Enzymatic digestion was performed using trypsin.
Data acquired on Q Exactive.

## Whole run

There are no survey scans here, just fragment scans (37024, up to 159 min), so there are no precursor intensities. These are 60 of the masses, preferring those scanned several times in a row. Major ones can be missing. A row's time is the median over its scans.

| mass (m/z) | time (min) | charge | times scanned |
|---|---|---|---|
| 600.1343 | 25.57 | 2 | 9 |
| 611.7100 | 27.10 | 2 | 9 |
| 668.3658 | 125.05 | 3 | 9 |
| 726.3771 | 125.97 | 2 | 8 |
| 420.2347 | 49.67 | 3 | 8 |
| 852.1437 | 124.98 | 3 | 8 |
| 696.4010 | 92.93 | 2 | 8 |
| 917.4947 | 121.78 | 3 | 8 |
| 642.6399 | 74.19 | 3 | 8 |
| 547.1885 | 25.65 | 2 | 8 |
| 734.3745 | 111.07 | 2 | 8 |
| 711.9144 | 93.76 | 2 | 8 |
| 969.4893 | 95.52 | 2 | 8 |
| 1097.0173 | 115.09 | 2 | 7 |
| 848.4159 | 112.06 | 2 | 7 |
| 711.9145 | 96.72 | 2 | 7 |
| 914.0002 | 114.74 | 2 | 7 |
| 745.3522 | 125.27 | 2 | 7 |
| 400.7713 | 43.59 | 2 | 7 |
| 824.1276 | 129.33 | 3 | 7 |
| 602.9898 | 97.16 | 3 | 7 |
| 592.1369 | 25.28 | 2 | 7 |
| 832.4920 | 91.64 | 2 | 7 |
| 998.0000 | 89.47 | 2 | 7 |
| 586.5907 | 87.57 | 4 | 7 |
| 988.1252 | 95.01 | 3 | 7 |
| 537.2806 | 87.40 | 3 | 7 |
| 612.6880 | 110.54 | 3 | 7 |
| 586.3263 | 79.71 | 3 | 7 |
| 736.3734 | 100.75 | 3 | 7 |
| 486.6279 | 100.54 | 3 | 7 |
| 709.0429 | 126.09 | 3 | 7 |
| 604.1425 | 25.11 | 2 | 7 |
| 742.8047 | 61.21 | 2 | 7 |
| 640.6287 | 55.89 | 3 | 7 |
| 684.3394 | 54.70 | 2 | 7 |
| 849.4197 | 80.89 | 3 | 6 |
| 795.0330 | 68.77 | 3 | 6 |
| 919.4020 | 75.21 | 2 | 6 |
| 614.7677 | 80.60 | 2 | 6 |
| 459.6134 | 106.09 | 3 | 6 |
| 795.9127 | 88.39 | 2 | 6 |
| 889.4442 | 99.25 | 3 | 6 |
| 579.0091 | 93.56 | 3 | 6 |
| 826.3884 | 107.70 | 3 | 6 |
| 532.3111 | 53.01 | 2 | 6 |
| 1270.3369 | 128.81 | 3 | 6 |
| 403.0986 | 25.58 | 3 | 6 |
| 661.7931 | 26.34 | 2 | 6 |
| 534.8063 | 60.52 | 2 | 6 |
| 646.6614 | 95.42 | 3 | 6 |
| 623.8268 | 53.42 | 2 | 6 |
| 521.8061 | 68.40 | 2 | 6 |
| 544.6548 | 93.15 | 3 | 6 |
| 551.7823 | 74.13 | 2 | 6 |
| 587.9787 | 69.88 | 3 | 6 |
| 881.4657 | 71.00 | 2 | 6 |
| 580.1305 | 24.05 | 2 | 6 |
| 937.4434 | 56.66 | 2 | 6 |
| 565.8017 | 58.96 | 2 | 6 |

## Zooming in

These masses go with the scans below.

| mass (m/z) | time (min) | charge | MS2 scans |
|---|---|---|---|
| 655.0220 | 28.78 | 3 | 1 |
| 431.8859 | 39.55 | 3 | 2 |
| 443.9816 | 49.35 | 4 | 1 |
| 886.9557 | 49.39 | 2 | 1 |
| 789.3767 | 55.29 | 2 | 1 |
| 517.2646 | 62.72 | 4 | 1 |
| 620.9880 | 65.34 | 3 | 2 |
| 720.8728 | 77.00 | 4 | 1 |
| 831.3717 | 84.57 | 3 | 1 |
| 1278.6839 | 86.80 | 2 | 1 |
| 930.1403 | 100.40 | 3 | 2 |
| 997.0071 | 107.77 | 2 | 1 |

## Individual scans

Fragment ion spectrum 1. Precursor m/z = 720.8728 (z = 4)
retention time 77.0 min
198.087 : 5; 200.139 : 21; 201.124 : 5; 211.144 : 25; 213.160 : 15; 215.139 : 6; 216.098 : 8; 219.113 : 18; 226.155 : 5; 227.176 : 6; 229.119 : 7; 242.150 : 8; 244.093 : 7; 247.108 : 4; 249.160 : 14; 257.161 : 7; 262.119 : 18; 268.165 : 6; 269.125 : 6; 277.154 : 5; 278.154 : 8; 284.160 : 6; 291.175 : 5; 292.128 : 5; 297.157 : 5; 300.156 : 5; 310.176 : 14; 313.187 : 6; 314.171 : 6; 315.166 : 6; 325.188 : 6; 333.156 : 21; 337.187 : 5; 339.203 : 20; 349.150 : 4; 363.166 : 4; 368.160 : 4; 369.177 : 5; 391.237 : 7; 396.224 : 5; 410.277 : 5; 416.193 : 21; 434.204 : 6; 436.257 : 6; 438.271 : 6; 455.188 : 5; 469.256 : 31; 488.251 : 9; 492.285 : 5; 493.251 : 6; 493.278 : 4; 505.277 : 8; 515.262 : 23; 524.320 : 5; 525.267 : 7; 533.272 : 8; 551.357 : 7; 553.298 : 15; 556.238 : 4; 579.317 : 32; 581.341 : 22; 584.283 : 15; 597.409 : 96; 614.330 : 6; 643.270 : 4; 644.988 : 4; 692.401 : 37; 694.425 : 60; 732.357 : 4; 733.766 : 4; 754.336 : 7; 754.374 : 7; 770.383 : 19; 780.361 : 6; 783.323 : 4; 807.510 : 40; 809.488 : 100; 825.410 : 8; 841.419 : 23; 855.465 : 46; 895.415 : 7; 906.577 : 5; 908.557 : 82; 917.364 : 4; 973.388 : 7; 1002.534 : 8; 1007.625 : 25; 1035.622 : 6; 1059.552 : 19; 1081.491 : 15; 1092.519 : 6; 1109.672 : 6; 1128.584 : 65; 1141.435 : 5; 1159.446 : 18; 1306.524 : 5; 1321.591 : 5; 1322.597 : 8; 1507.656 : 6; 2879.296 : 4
Assigned peaks:
y3	469.256
y4	584.283
y6	770.383
y7	841.419
y9	1092.519
y12	1321.591
y14	1507.656
y14^2	754.336
b3	257.161
b6	524.320
b7	581.341
b7^2	291.175
b8	694.425
b9	807.510
b10	906.577
b11	1035.622
b4-NH3	337.187
b5-NH3	436.257
b8-NH3^2	339.203
int. AGI	242.150
int. GEG	244.093
int. PVA	268.165
int. PVAG	325.188
int. PIQG	396.224
int. PVAGI	438.271
int. PIQGE	525.267
int. PVAGII	551.357
y12+i	1322.597
Best hit: AGKPVAGIIVEPIQGEGGDNHASVDFFR
Posterior probability: 99%
Apparently also in the isolation window: FANTVVPDPIVIR (2+, m/z 720.91): b2 219.113, b3 333.156, b4 434.204, b5 533.272, y5 597.409, y7 809.488, y8 908.557, y9 1007.625

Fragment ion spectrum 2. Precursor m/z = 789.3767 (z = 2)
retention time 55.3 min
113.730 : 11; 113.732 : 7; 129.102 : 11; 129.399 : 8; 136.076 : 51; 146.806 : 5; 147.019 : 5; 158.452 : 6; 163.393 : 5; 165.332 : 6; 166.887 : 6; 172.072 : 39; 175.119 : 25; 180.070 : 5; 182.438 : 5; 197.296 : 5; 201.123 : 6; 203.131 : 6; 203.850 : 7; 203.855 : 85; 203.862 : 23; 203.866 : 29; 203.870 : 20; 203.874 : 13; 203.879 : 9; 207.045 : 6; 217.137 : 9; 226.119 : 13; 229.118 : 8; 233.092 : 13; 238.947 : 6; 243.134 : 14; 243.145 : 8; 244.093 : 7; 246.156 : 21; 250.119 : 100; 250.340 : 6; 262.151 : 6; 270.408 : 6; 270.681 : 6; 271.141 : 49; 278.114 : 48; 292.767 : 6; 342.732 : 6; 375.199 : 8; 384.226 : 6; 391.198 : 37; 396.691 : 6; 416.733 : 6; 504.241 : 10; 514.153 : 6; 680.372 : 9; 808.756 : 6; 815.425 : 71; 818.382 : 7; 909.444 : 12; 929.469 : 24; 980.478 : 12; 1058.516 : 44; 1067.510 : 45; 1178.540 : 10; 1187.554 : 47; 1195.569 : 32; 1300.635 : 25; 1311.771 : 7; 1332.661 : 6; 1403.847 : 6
Assigned peaks:
y1	175.119
y2	246.156
y3	375.199
y4	504.241
y7	815.425
y8	929.469
y9	1058.516
y10	1187.554
y11	1300.635
b2	278.114
b3	391.198
a2	250.119
int. LE	243.134
int. EN	244.093
Imm-Y	136.076
Best hit: NYLEENPTIEEAR
Posterior probability: 99%

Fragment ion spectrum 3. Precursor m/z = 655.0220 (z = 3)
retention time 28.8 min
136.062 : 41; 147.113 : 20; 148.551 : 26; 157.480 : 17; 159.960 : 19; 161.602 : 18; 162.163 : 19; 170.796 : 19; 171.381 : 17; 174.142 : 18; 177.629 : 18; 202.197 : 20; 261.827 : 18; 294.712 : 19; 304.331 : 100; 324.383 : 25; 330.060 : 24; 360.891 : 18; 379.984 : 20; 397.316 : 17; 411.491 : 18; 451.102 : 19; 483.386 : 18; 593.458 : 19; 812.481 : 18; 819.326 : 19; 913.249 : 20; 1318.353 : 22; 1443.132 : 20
Assigned peaks: no ion series assigned
Best hit: unknown

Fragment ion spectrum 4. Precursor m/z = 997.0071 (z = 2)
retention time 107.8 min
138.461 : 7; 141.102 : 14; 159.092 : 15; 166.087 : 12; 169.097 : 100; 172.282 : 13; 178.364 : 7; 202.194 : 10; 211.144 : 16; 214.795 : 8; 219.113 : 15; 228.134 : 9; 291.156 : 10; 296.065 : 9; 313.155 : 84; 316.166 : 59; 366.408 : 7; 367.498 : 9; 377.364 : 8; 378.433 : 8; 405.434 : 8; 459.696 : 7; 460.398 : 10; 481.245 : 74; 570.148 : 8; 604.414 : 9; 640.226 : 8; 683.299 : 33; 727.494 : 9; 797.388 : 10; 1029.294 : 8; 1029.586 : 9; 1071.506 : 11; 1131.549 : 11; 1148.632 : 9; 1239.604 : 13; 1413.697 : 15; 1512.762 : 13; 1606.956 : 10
Assigned peaks:
y1	166.087
y2	313.155
y4	481.245
b6	683.299
b9	1071.506
b13	1413.697
b14	1512.762
b11-H2O	1239.604
int. PAF	316.166
Best hit: SITDHEIFQSVVGVPAFF
Posterior probability: 90%

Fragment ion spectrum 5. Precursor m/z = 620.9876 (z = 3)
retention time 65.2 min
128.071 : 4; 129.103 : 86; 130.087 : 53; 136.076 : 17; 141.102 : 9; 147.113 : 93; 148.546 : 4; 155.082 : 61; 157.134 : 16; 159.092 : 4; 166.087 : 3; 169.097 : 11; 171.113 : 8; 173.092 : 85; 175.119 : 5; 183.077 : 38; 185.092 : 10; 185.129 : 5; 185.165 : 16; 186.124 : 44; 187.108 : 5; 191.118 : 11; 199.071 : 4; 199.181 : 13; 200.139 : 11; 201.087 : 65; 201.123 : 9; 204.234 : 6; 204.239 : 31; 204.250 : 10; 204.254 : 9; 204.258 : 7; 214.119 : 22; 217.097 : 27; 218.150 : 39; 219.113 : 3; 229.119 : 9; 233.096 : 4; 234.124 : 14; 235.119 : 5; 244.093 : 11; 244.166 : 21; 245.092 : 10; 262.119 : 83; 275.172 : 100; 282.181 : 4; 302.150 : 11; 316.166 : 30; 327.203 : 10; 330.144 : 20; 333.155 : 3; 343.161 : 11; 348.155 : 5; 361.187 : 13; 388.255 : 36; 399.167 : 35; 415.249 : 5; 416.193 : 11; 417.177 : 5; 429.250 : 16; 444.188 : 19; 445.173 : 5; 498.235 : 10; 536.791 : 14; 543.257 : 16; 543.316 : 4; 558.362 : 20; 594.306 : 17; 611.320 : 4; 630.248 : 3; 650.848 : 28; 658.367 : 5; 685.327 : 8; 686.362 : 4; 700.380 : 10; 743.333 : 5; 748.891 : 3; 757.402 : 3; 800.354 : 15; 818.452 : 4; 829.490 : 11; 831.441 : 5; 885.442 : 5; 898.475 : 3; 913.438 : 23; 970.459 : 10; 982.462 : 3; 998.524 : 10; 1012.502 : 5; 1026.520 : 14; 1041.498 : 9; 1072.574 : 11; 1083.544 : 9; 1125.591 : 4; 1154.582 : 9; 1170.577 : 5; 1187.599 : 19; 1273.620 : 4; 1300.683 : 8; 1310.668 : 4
Assigned peaks:
y1	147.113
y2	218.150
y3	275.172
y4	388.255
y6	558.362
y8	829.490
y8^2	415.249
y10	1072.574
y10^2	536.791
y11	1187.599
y11^2	594.306
y12	1300.683
y12^2	650.848
y13^2	700.380
y14^2	757.402
b2	201.087
b3	348.155
y1-H2O	129.103
y1-NH3	130.087
y2-H2O	200.139
y2-NH3	201.123
y14-NH3^2	748.891
b2-H2O	183.077
b3-H2O	330.144
b4-H2O	444.188
b4-NH3	445.173
b5-H2O	543.257
a2	173.092
int. GI	171.113
int. NV-CO	186.124
int. AF-CO	191.118
int. NV	214.119
int. AF	219.113
int. ID	229.119
int. FN-CO	234.124
int. DQ	244.093
int. FN	262.119
int. NVI	327.203
int. AFN	333.155
int. FNV	361.187
Best hit: EAFNVIDQDRDGIIGAK
Posterior probability: 99%

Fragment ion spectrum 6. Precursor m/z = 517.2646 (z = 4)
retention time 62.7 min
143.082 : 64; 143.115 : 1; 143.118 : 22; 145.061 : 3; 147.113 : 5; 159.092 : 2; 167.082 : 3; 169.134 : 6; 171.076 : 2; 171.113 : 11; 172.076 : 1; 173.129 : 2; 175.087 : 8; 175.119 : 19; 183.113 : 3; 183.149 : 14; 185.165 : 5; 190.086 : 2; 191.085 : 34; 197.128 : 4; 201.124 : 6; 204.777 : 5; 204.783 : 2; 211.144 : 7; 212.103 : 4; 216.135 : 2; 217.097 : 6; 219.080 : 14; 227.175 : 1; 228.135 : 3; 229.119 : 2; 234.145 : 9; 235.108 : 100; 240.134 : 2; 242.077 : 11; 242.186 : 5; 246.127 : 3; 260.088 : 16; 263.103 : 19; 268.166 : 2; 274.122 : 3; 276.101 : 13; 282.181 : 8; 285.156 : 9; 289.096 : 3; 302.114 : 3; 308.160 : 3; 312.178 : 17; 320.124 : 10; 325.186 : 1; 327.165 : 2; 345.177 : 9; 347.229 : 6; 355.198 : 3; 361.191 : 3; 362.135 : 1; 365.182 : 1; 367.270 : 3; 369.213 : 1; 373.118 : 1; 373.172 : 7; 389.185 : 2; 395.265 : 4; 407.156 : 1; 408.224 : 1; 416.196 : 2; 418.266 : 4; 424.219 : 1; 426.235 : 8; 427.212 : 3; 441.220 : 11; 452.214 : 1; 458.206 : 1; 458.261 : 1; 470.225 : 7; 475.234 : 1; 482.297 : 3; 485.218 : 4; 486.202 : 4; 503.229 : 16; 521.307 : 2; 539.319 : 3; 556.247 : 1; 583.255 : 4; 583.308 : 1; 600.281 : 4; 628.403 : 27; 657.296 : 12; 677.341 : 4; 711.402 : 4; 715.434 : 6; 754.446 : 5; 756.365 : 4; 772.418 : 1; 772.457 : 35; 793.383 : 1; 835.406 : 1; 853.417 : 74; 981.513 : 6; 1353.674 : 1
Assigned peaks:
y1	175.119
y2	312.178
y3	441.220
y4	556.247
y5	657.296
y6	756.365
y7	853.417
y7^2	427.212
y8	981.513
y12	1353.674
y12^2	677.341
b2	219.080
b3	276.101
b4	389.185
b5	503.229
b6	600.281
y7-H2O	835.406
b5-H2O	485.218
b5-NH3	486.202
b6-NH3	583.255
a2	191.085
a4	361.191
a5	475.234
int. GSD-H2O	242.077
int. GSD	260.088
int. PLG	268.166
int. GLN	285.156
int. LNP	325.186
int. PLGS	355.198
int. LGSD	373.172
int. MGLN	416.196
int. PLGSD	470.225
int. PLGSDL	583.308
Best hit: SMGLNPLGSDLKPVTDEHR
Posterior probability: 99%

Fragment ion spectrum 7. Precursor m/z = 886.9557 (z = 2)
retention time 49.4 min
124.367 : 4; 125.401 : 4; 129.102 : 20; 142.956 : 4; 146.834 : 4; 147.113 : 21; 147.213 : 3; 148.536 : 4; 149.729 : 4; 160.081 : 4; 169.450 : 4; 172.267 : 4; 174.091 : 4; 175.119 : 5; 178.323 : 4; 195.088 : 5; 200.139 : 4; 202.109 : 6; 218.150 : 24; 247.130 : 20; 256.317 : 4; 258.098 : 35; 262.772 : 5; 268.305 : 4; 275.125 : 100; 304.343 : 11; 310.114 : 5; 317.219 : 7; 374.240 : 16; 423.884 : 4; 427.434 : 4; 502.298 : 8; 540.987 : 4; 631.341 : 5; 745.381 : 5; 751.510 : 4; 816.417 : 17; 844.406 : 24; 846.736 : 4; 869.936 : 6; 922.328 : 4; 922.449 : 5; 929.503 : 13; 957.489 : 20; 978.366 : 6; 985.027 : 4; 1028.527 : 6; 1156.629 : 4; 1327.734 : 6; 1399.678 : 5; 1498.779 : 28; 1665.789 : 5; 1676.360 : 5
Assigned peaks:
y1	147.113
y2	218.150
y3	317.219
y4	374.240
y5	502.298
y6	631.341
y7	745.381
y8	816.417
y9	929.503
y11	1156.629
y15	1498.779
b2	275.125
b8	844.406
b9	957.489
b10	1028.527
b13	1399.678
y1-H2O	129.102
y2-H2O	200.139
a2	247.130
int. HG	195.088
int. HGD	310.114
Best hit: HHGDLGNIIANEQGVAK
Posterior probability: 99%

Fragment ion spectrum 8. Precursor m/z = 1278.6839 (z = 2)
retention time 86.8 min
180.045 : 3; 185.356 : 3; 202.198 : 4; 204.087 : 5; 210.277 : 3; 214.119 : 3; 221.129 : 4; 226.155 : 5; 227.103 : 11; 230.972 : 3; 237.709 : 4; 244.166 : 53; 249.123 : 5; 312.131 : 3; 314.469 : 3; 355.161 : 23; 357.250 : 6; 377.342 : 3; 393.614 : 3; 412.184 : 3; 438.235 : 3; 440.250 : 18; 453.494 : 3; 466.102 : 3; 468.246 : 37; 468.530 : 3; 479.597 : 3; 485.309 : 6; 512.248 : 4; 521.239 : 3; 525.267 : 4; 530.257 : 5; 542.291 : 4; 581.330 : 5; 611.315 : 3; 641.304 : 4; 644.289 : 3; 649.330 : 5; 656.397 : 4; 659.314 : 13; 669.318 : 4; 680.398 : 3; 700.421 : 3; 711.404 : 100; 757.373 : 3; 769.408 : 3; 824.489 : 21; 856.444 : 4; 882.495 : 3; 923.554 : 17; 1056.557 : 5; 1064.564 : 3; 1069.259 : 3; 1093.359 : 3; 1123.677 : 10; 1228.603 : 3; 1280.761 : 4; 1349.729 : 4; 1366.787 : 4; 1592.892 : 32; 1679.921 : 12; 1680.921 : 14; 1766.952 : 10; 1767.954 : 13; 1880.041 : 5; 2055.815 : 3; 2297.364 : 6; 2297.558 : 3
Assigned peaks:
y2	244.166
y3	357.250
y5	485.309
y7	711.404
y8	824.489
y9	923.554
y11	1123.677
y14	1366.787
y16	1592.892
y17	1679.921
y18	1766.952
y19	1880.041
b2	249.123
b5	521.239
y2-H2O	226.155
b7-H2O	659.314
a2	221.129
int. GGV	214.119
int. PE	227.103
int. PEGA	355.161
int. PEGAI	468.246
y17+i	1680.921
y18+i	1767.954
Best hit: FTSQGGVLSSPESGVSIVIPEGAIPK
Posterior probability: 99%

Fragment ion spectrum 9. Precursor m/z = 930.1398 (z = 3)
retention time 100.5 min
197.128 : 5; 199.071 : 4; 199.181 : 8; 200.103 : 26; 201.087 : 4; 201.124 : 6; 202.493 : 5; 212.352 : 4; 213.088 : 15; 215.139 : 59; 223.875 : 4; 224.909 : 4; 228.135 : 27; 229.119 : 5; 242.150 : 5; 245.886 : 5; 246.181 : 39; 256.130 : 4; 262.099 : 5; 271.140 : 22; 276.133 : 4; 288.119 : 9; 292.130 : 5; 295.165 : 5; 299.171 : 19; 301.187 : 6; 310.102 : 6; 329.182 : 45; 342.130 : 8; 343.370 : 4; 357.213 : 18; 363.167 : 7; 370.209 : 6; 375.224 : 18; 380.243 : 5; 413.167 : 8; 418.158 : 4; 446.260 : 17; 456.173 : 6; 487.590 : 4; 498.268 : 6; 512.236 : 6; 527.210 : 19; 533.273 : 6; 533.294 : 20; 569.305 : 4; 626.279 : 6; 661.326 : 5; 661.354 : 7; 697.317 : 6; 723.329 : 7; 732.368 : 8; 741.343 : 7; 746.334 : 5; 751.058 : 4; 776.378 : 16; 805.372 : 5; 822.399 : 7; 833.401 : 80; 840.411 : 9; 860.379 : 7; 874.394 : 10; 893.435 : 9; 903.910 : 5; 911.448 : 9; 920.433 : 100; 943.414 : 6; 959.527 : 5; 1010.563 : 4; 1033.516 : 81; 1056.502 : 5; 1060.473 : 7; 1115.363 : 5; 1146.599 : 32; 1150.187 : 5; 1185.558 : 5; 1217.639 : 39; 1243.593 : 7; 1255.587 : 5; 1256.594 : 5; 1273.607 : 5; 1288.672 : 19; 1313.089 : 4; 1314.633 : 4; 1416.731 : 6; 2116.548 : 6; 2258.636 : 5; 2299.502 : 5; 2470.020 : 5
Assigned peaks:
y2	246.181
y3	375.224
y4	446.260
y5	533.294
y6	661.354
y7	776.378
y8	833.401
y9	920.433
y10	1033.516
y11	1146.599
y12	1217.639
y13	1288.672
y14	1416.731
b2	215.139
b3	329.182
b7	741.343
b8	840.411
b9	911.448
b13	1273.607
y3-H2O	357.213
b2-H2O	197.128
b7-H2O	723.329
b8-H2O	822.399
b9-H2O	893.435
b10-H2O	1056.502
b13-H2O	1255.587
a3	301.187
int. QA	200.103
int. EA	201.087
int. LS	201.124
int. PD	213.088
int. IN	228.135
int. EV	229.119
int. AVA	242.150
int. QAA	271.140
int. SAE	288.119
int. AYG	292.130
int. AVQ	299.171
int. PDE	342.130
int. AYGA	363.167
int. AAVQ	370.209
int. PDEA	413.167
int. NPDE	456.173
int. PDEAV	512.236
b13-H2O+i	1256.594
Best hit: TINPDEAVAYGAAVQAAILSGDQSAEVK
Posterior probability: 99%

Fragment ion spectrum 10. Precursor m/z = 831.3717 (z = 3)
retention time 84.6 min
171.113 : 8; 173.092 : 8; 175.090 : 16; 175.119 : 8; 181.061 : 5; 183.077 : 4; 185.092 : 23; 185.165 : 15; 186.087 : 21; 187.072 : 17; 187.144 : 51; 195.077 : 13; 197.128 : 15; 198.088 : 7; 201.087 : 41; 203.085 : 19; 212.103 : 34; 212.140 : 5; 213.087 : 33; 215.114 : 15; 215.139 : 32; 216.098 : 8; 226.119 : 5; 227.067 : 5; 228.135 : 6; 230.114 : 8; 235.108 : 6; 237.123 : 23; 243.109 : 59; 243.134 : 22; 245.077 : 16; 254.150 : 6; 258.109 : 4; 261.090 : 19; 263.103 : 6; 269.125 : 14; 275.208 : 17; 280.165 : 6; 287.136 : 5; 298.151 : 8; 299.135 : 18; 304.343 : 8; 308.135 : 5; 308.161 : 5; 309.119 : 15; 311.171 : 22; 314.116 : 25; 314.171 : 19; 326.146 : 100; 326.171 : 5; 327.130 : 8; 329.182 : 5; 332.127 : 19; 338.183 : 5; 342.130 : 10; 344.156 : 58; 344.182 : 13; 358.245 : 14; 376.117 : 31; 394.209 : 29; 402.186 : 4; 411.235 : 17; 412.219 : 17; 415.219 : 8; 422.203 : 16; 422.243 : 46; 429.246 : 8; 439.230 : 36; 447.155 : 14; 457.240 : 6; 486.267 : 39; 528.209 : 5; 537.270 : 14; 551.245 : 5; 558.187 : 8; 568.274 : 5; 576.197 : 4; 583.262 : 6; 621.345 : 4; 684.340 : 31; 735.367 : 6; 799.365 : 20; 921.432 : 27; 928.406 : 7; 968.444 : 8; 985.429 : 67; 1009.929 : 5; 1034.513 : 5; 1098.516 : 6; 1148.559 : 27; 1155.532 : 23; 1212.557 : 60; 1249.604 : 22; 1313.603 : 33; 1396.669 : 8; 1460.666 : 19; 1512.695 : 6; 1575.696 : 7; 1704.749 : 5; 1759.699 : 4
Assigned peaks:
y2	275.208
y3	422.243
y4	537.270
y5	684.340
y6	799.365
y7	928.406
y8	985.429
y9	1098.516
y10	1155.532
y11	1212.557
y12	1313.603
y13	1460.666
y14	1575.696
y15	1704.749
b3	243.109
b4	344.156
b5	457.240
y3-CH4SO	358.245
y6-CH4SO	735.367
y8-CH4SO	921.432
y9-CH4SO	1034.513
y11-CH4SO	1148.559
y12-CH4SO	1249.604
y13-CH4SO	1396.669
y18-NH3^2	1009.929
b4-H2O	326.146
b4-NH3	327.130
b5-H2O	439.230
b6-H2O	568.274
a3	215.114
a5	429.246
int. TGG-H2O	198.088
int. TGG	216.098
int. GGL	228.135
int. GQT-H2O	269.125
int. GQT	287.136
int. EAM-H2O	314.116
int. IEA	314.171
int. TIE-H2O	326.171
int. TGGL	329.182
int. EAM	332.127
int. TIE	344.182
int. MED	376.117
int. TIEA	415.219
int. AMED	447.155
Best hit: GGQTIEAMEDFTGGLGEDFDM(ox)KK
Posterior probability: 99%

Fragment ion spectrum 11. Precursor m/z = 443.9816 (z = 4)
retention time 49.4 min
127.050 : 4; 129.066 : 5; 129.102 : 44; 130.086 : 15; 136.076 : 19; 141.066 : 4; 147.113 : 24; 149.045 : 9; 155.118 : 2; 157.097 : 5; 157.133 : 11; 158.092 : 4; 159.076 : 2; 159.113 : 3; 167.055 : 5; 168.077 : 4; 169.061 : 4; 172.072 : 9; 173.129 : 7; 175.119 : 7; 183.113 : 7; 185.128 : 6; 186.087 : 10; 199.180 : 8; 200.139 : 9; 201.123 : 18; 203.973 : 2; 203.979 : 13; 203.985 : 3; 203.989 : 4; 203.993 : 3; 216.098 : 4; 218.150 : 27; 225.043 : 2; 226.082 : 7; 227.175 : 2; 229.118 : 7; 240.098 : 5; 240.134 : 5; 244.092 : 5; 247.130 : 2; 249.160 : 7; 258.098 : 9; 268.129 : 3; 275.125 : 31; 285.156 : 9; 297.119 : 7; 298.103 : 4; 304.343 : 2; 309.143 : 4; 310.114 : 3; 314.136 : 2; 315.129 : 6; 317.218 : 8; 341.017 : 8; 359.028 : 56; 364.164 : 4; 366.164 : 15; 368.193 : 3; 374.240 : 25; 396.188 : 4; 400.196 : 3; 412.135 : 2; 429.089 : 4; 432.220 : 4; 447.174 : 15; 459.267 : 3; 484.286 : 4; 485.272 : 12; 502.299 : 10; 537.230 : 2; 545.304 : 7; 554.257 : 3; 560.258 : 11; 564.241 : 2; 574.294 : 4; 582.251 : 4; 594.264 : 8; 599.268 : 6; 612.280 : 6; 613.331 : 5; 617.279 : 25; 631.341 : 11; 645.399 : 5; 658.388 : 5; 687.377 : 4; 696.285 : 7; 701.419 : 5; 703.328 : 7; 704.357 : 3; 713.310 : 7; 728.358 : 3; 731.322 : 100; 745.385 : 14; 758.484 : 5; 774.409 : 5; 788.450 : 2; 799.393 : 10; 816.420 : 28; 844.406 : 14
Same neutral mass as scan 7, at another charge and at about the same time. The peaks in common include scan 7's y1, y2, y3, y4, y5, y6, y7 and y8.
Assigned peaks:
y1	147.113
y2	218.150
y3	317.218
y3^2	159.113
y4	374.240
y5	502.299
y6	631.341
y7	745.385
y8	816.420
b2	275.125
b4	447.174
b5	560.258
b6	617.279
b6^2	309.143
b7	731.322
b7^2	366.164
b8	844.406
y1-H2O	129.102
y1-NH3	130.086
y2-H2O	200.139
y2-NH3	201.123
y5-NH3	485.272
y6-H2O	613.331
y7-NH3	728.358
y8-NH3	799.393
b3-H2O	314.136
b6-H2O	599.268
b7-H2O	713.310
a2	247.130
a7	703.328
int. GV	157.097
int. IA-CO	157.133
int. AN-CO	158.092
int. GN	172.072
int. IA	185.128
int. AN	186.087
int. II-CO	199.180
int. NE-CO	216.098
int. NE-H2O	226.082
int. II	227.175
int. DL	229.118
int. NE	244.092
int. LGN	285.156
int. ANE-H2O	297.119
int. HGD	310.114
int. ANE	315.129
Best hit: HHGDLGNIIANEQGVAK
Posterior probability: 99%

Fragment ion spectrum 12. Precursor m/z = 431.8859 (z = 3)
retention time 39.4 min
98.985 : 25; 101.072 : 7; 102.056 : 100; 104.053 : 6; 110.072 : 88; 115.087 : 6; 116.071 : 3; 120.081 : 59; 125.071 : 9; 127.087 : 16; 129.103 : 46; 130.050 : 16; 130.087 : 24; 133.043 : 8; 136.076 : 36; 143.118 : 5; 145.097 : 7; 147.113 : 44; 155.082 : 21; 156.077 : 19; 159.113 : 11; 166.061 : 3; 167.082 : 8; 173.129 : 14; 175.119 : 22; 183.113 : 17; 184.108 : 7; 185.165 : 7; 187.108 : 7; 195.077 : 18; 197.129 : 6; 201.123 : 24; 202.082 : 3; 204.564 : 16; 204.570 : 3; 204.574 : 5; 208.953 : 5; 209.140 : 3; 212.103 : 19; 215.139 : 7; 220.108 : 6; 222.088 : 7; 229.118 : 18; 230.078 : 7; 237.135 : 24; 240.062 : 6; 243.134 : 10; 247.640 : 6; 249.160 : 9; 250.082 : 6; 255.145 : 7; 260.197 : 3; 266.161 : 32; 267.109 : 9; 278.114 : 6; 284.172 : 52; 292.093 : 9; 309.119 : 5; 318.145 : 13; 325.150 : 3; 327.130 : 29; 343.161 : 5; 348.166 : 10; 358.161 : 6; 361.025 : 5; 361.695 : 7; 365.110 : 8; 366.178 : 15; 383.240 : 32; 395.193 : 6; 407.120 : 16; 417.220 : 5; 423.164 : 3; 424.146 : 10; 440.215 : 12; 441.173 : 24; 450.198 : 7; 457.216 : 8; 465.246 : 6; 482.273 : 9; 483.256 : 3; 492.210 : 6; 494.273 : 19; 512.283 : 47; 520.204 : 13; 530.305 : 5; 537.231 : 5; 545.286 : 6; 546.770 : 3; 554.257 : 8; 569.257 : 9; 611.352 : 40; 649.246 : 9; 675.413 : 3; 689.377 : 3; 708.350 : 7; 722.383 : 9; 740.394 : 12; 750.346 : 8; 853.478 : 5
Assigned peaks:
y1	147.113
y2	284.172
y3	383.240
y4	512.283
y5	611.352
y6	740.394
y7	853.478
b2	212.103
b4	441.173
b5	554.257
y1-H2O	129.103
y1-NH3	130.087
y2-H2O	266.161
y4-H2O	494.273
y4-H2O^2	247.640
y6-H2O	722.383
y6-H2O^2	361.695
b2-NH3	195.077
b3-NH3	309.119
b4-H2O	423.164
b4-NH3	424.146
b5-NH3	537.231
a2	184.108
int. PND	327.130
int. NDL	343.161
int. EVH-H2O	348.166
int. DLE	358.161
int. EVH	366.178
int. PNDL	440.215
int. VEVH	465.246
int. PNDLE	569.257
Imm-E	102.056
Imm-H	110.072
Best hit: NPNDLEVEVHK
Posterior probability: 99%

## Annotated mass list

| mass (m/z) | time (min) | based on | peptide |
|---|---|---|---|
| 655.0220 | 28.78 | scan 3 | unknown |
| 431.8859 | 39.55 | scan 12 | NPNDLEVEVHK |
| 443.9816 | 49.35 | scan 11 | HHGDLGNIIANEQGVAK |
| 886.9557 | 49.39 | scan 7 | HHGDLGNIIANEQGVAK |
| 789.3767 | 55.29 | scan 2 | NYLEENPTIEEAR |
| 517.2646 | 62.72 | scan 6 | SMGLNPLGSDLKPVTDEHR |
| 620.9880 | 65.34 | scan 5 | EAFNVIDQDRDGIIGAK |
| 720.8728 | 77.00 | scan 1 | AGKPVAGIIVEPIQGEGGDNHASVDFFR |
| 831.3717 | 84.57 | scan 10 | GGQTIEAMEDFTGGLGEDFDM(ox)KK |
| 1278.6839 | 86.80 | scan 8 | FTSQGGVLSSPESGVSIVIPEGAIPK |
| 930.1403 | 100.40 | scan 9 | TINPDEAVAYGAAVQAAILSGDQSAEVK |
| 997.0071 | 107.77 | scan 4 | SITDHEIFQSVVGVPAFF |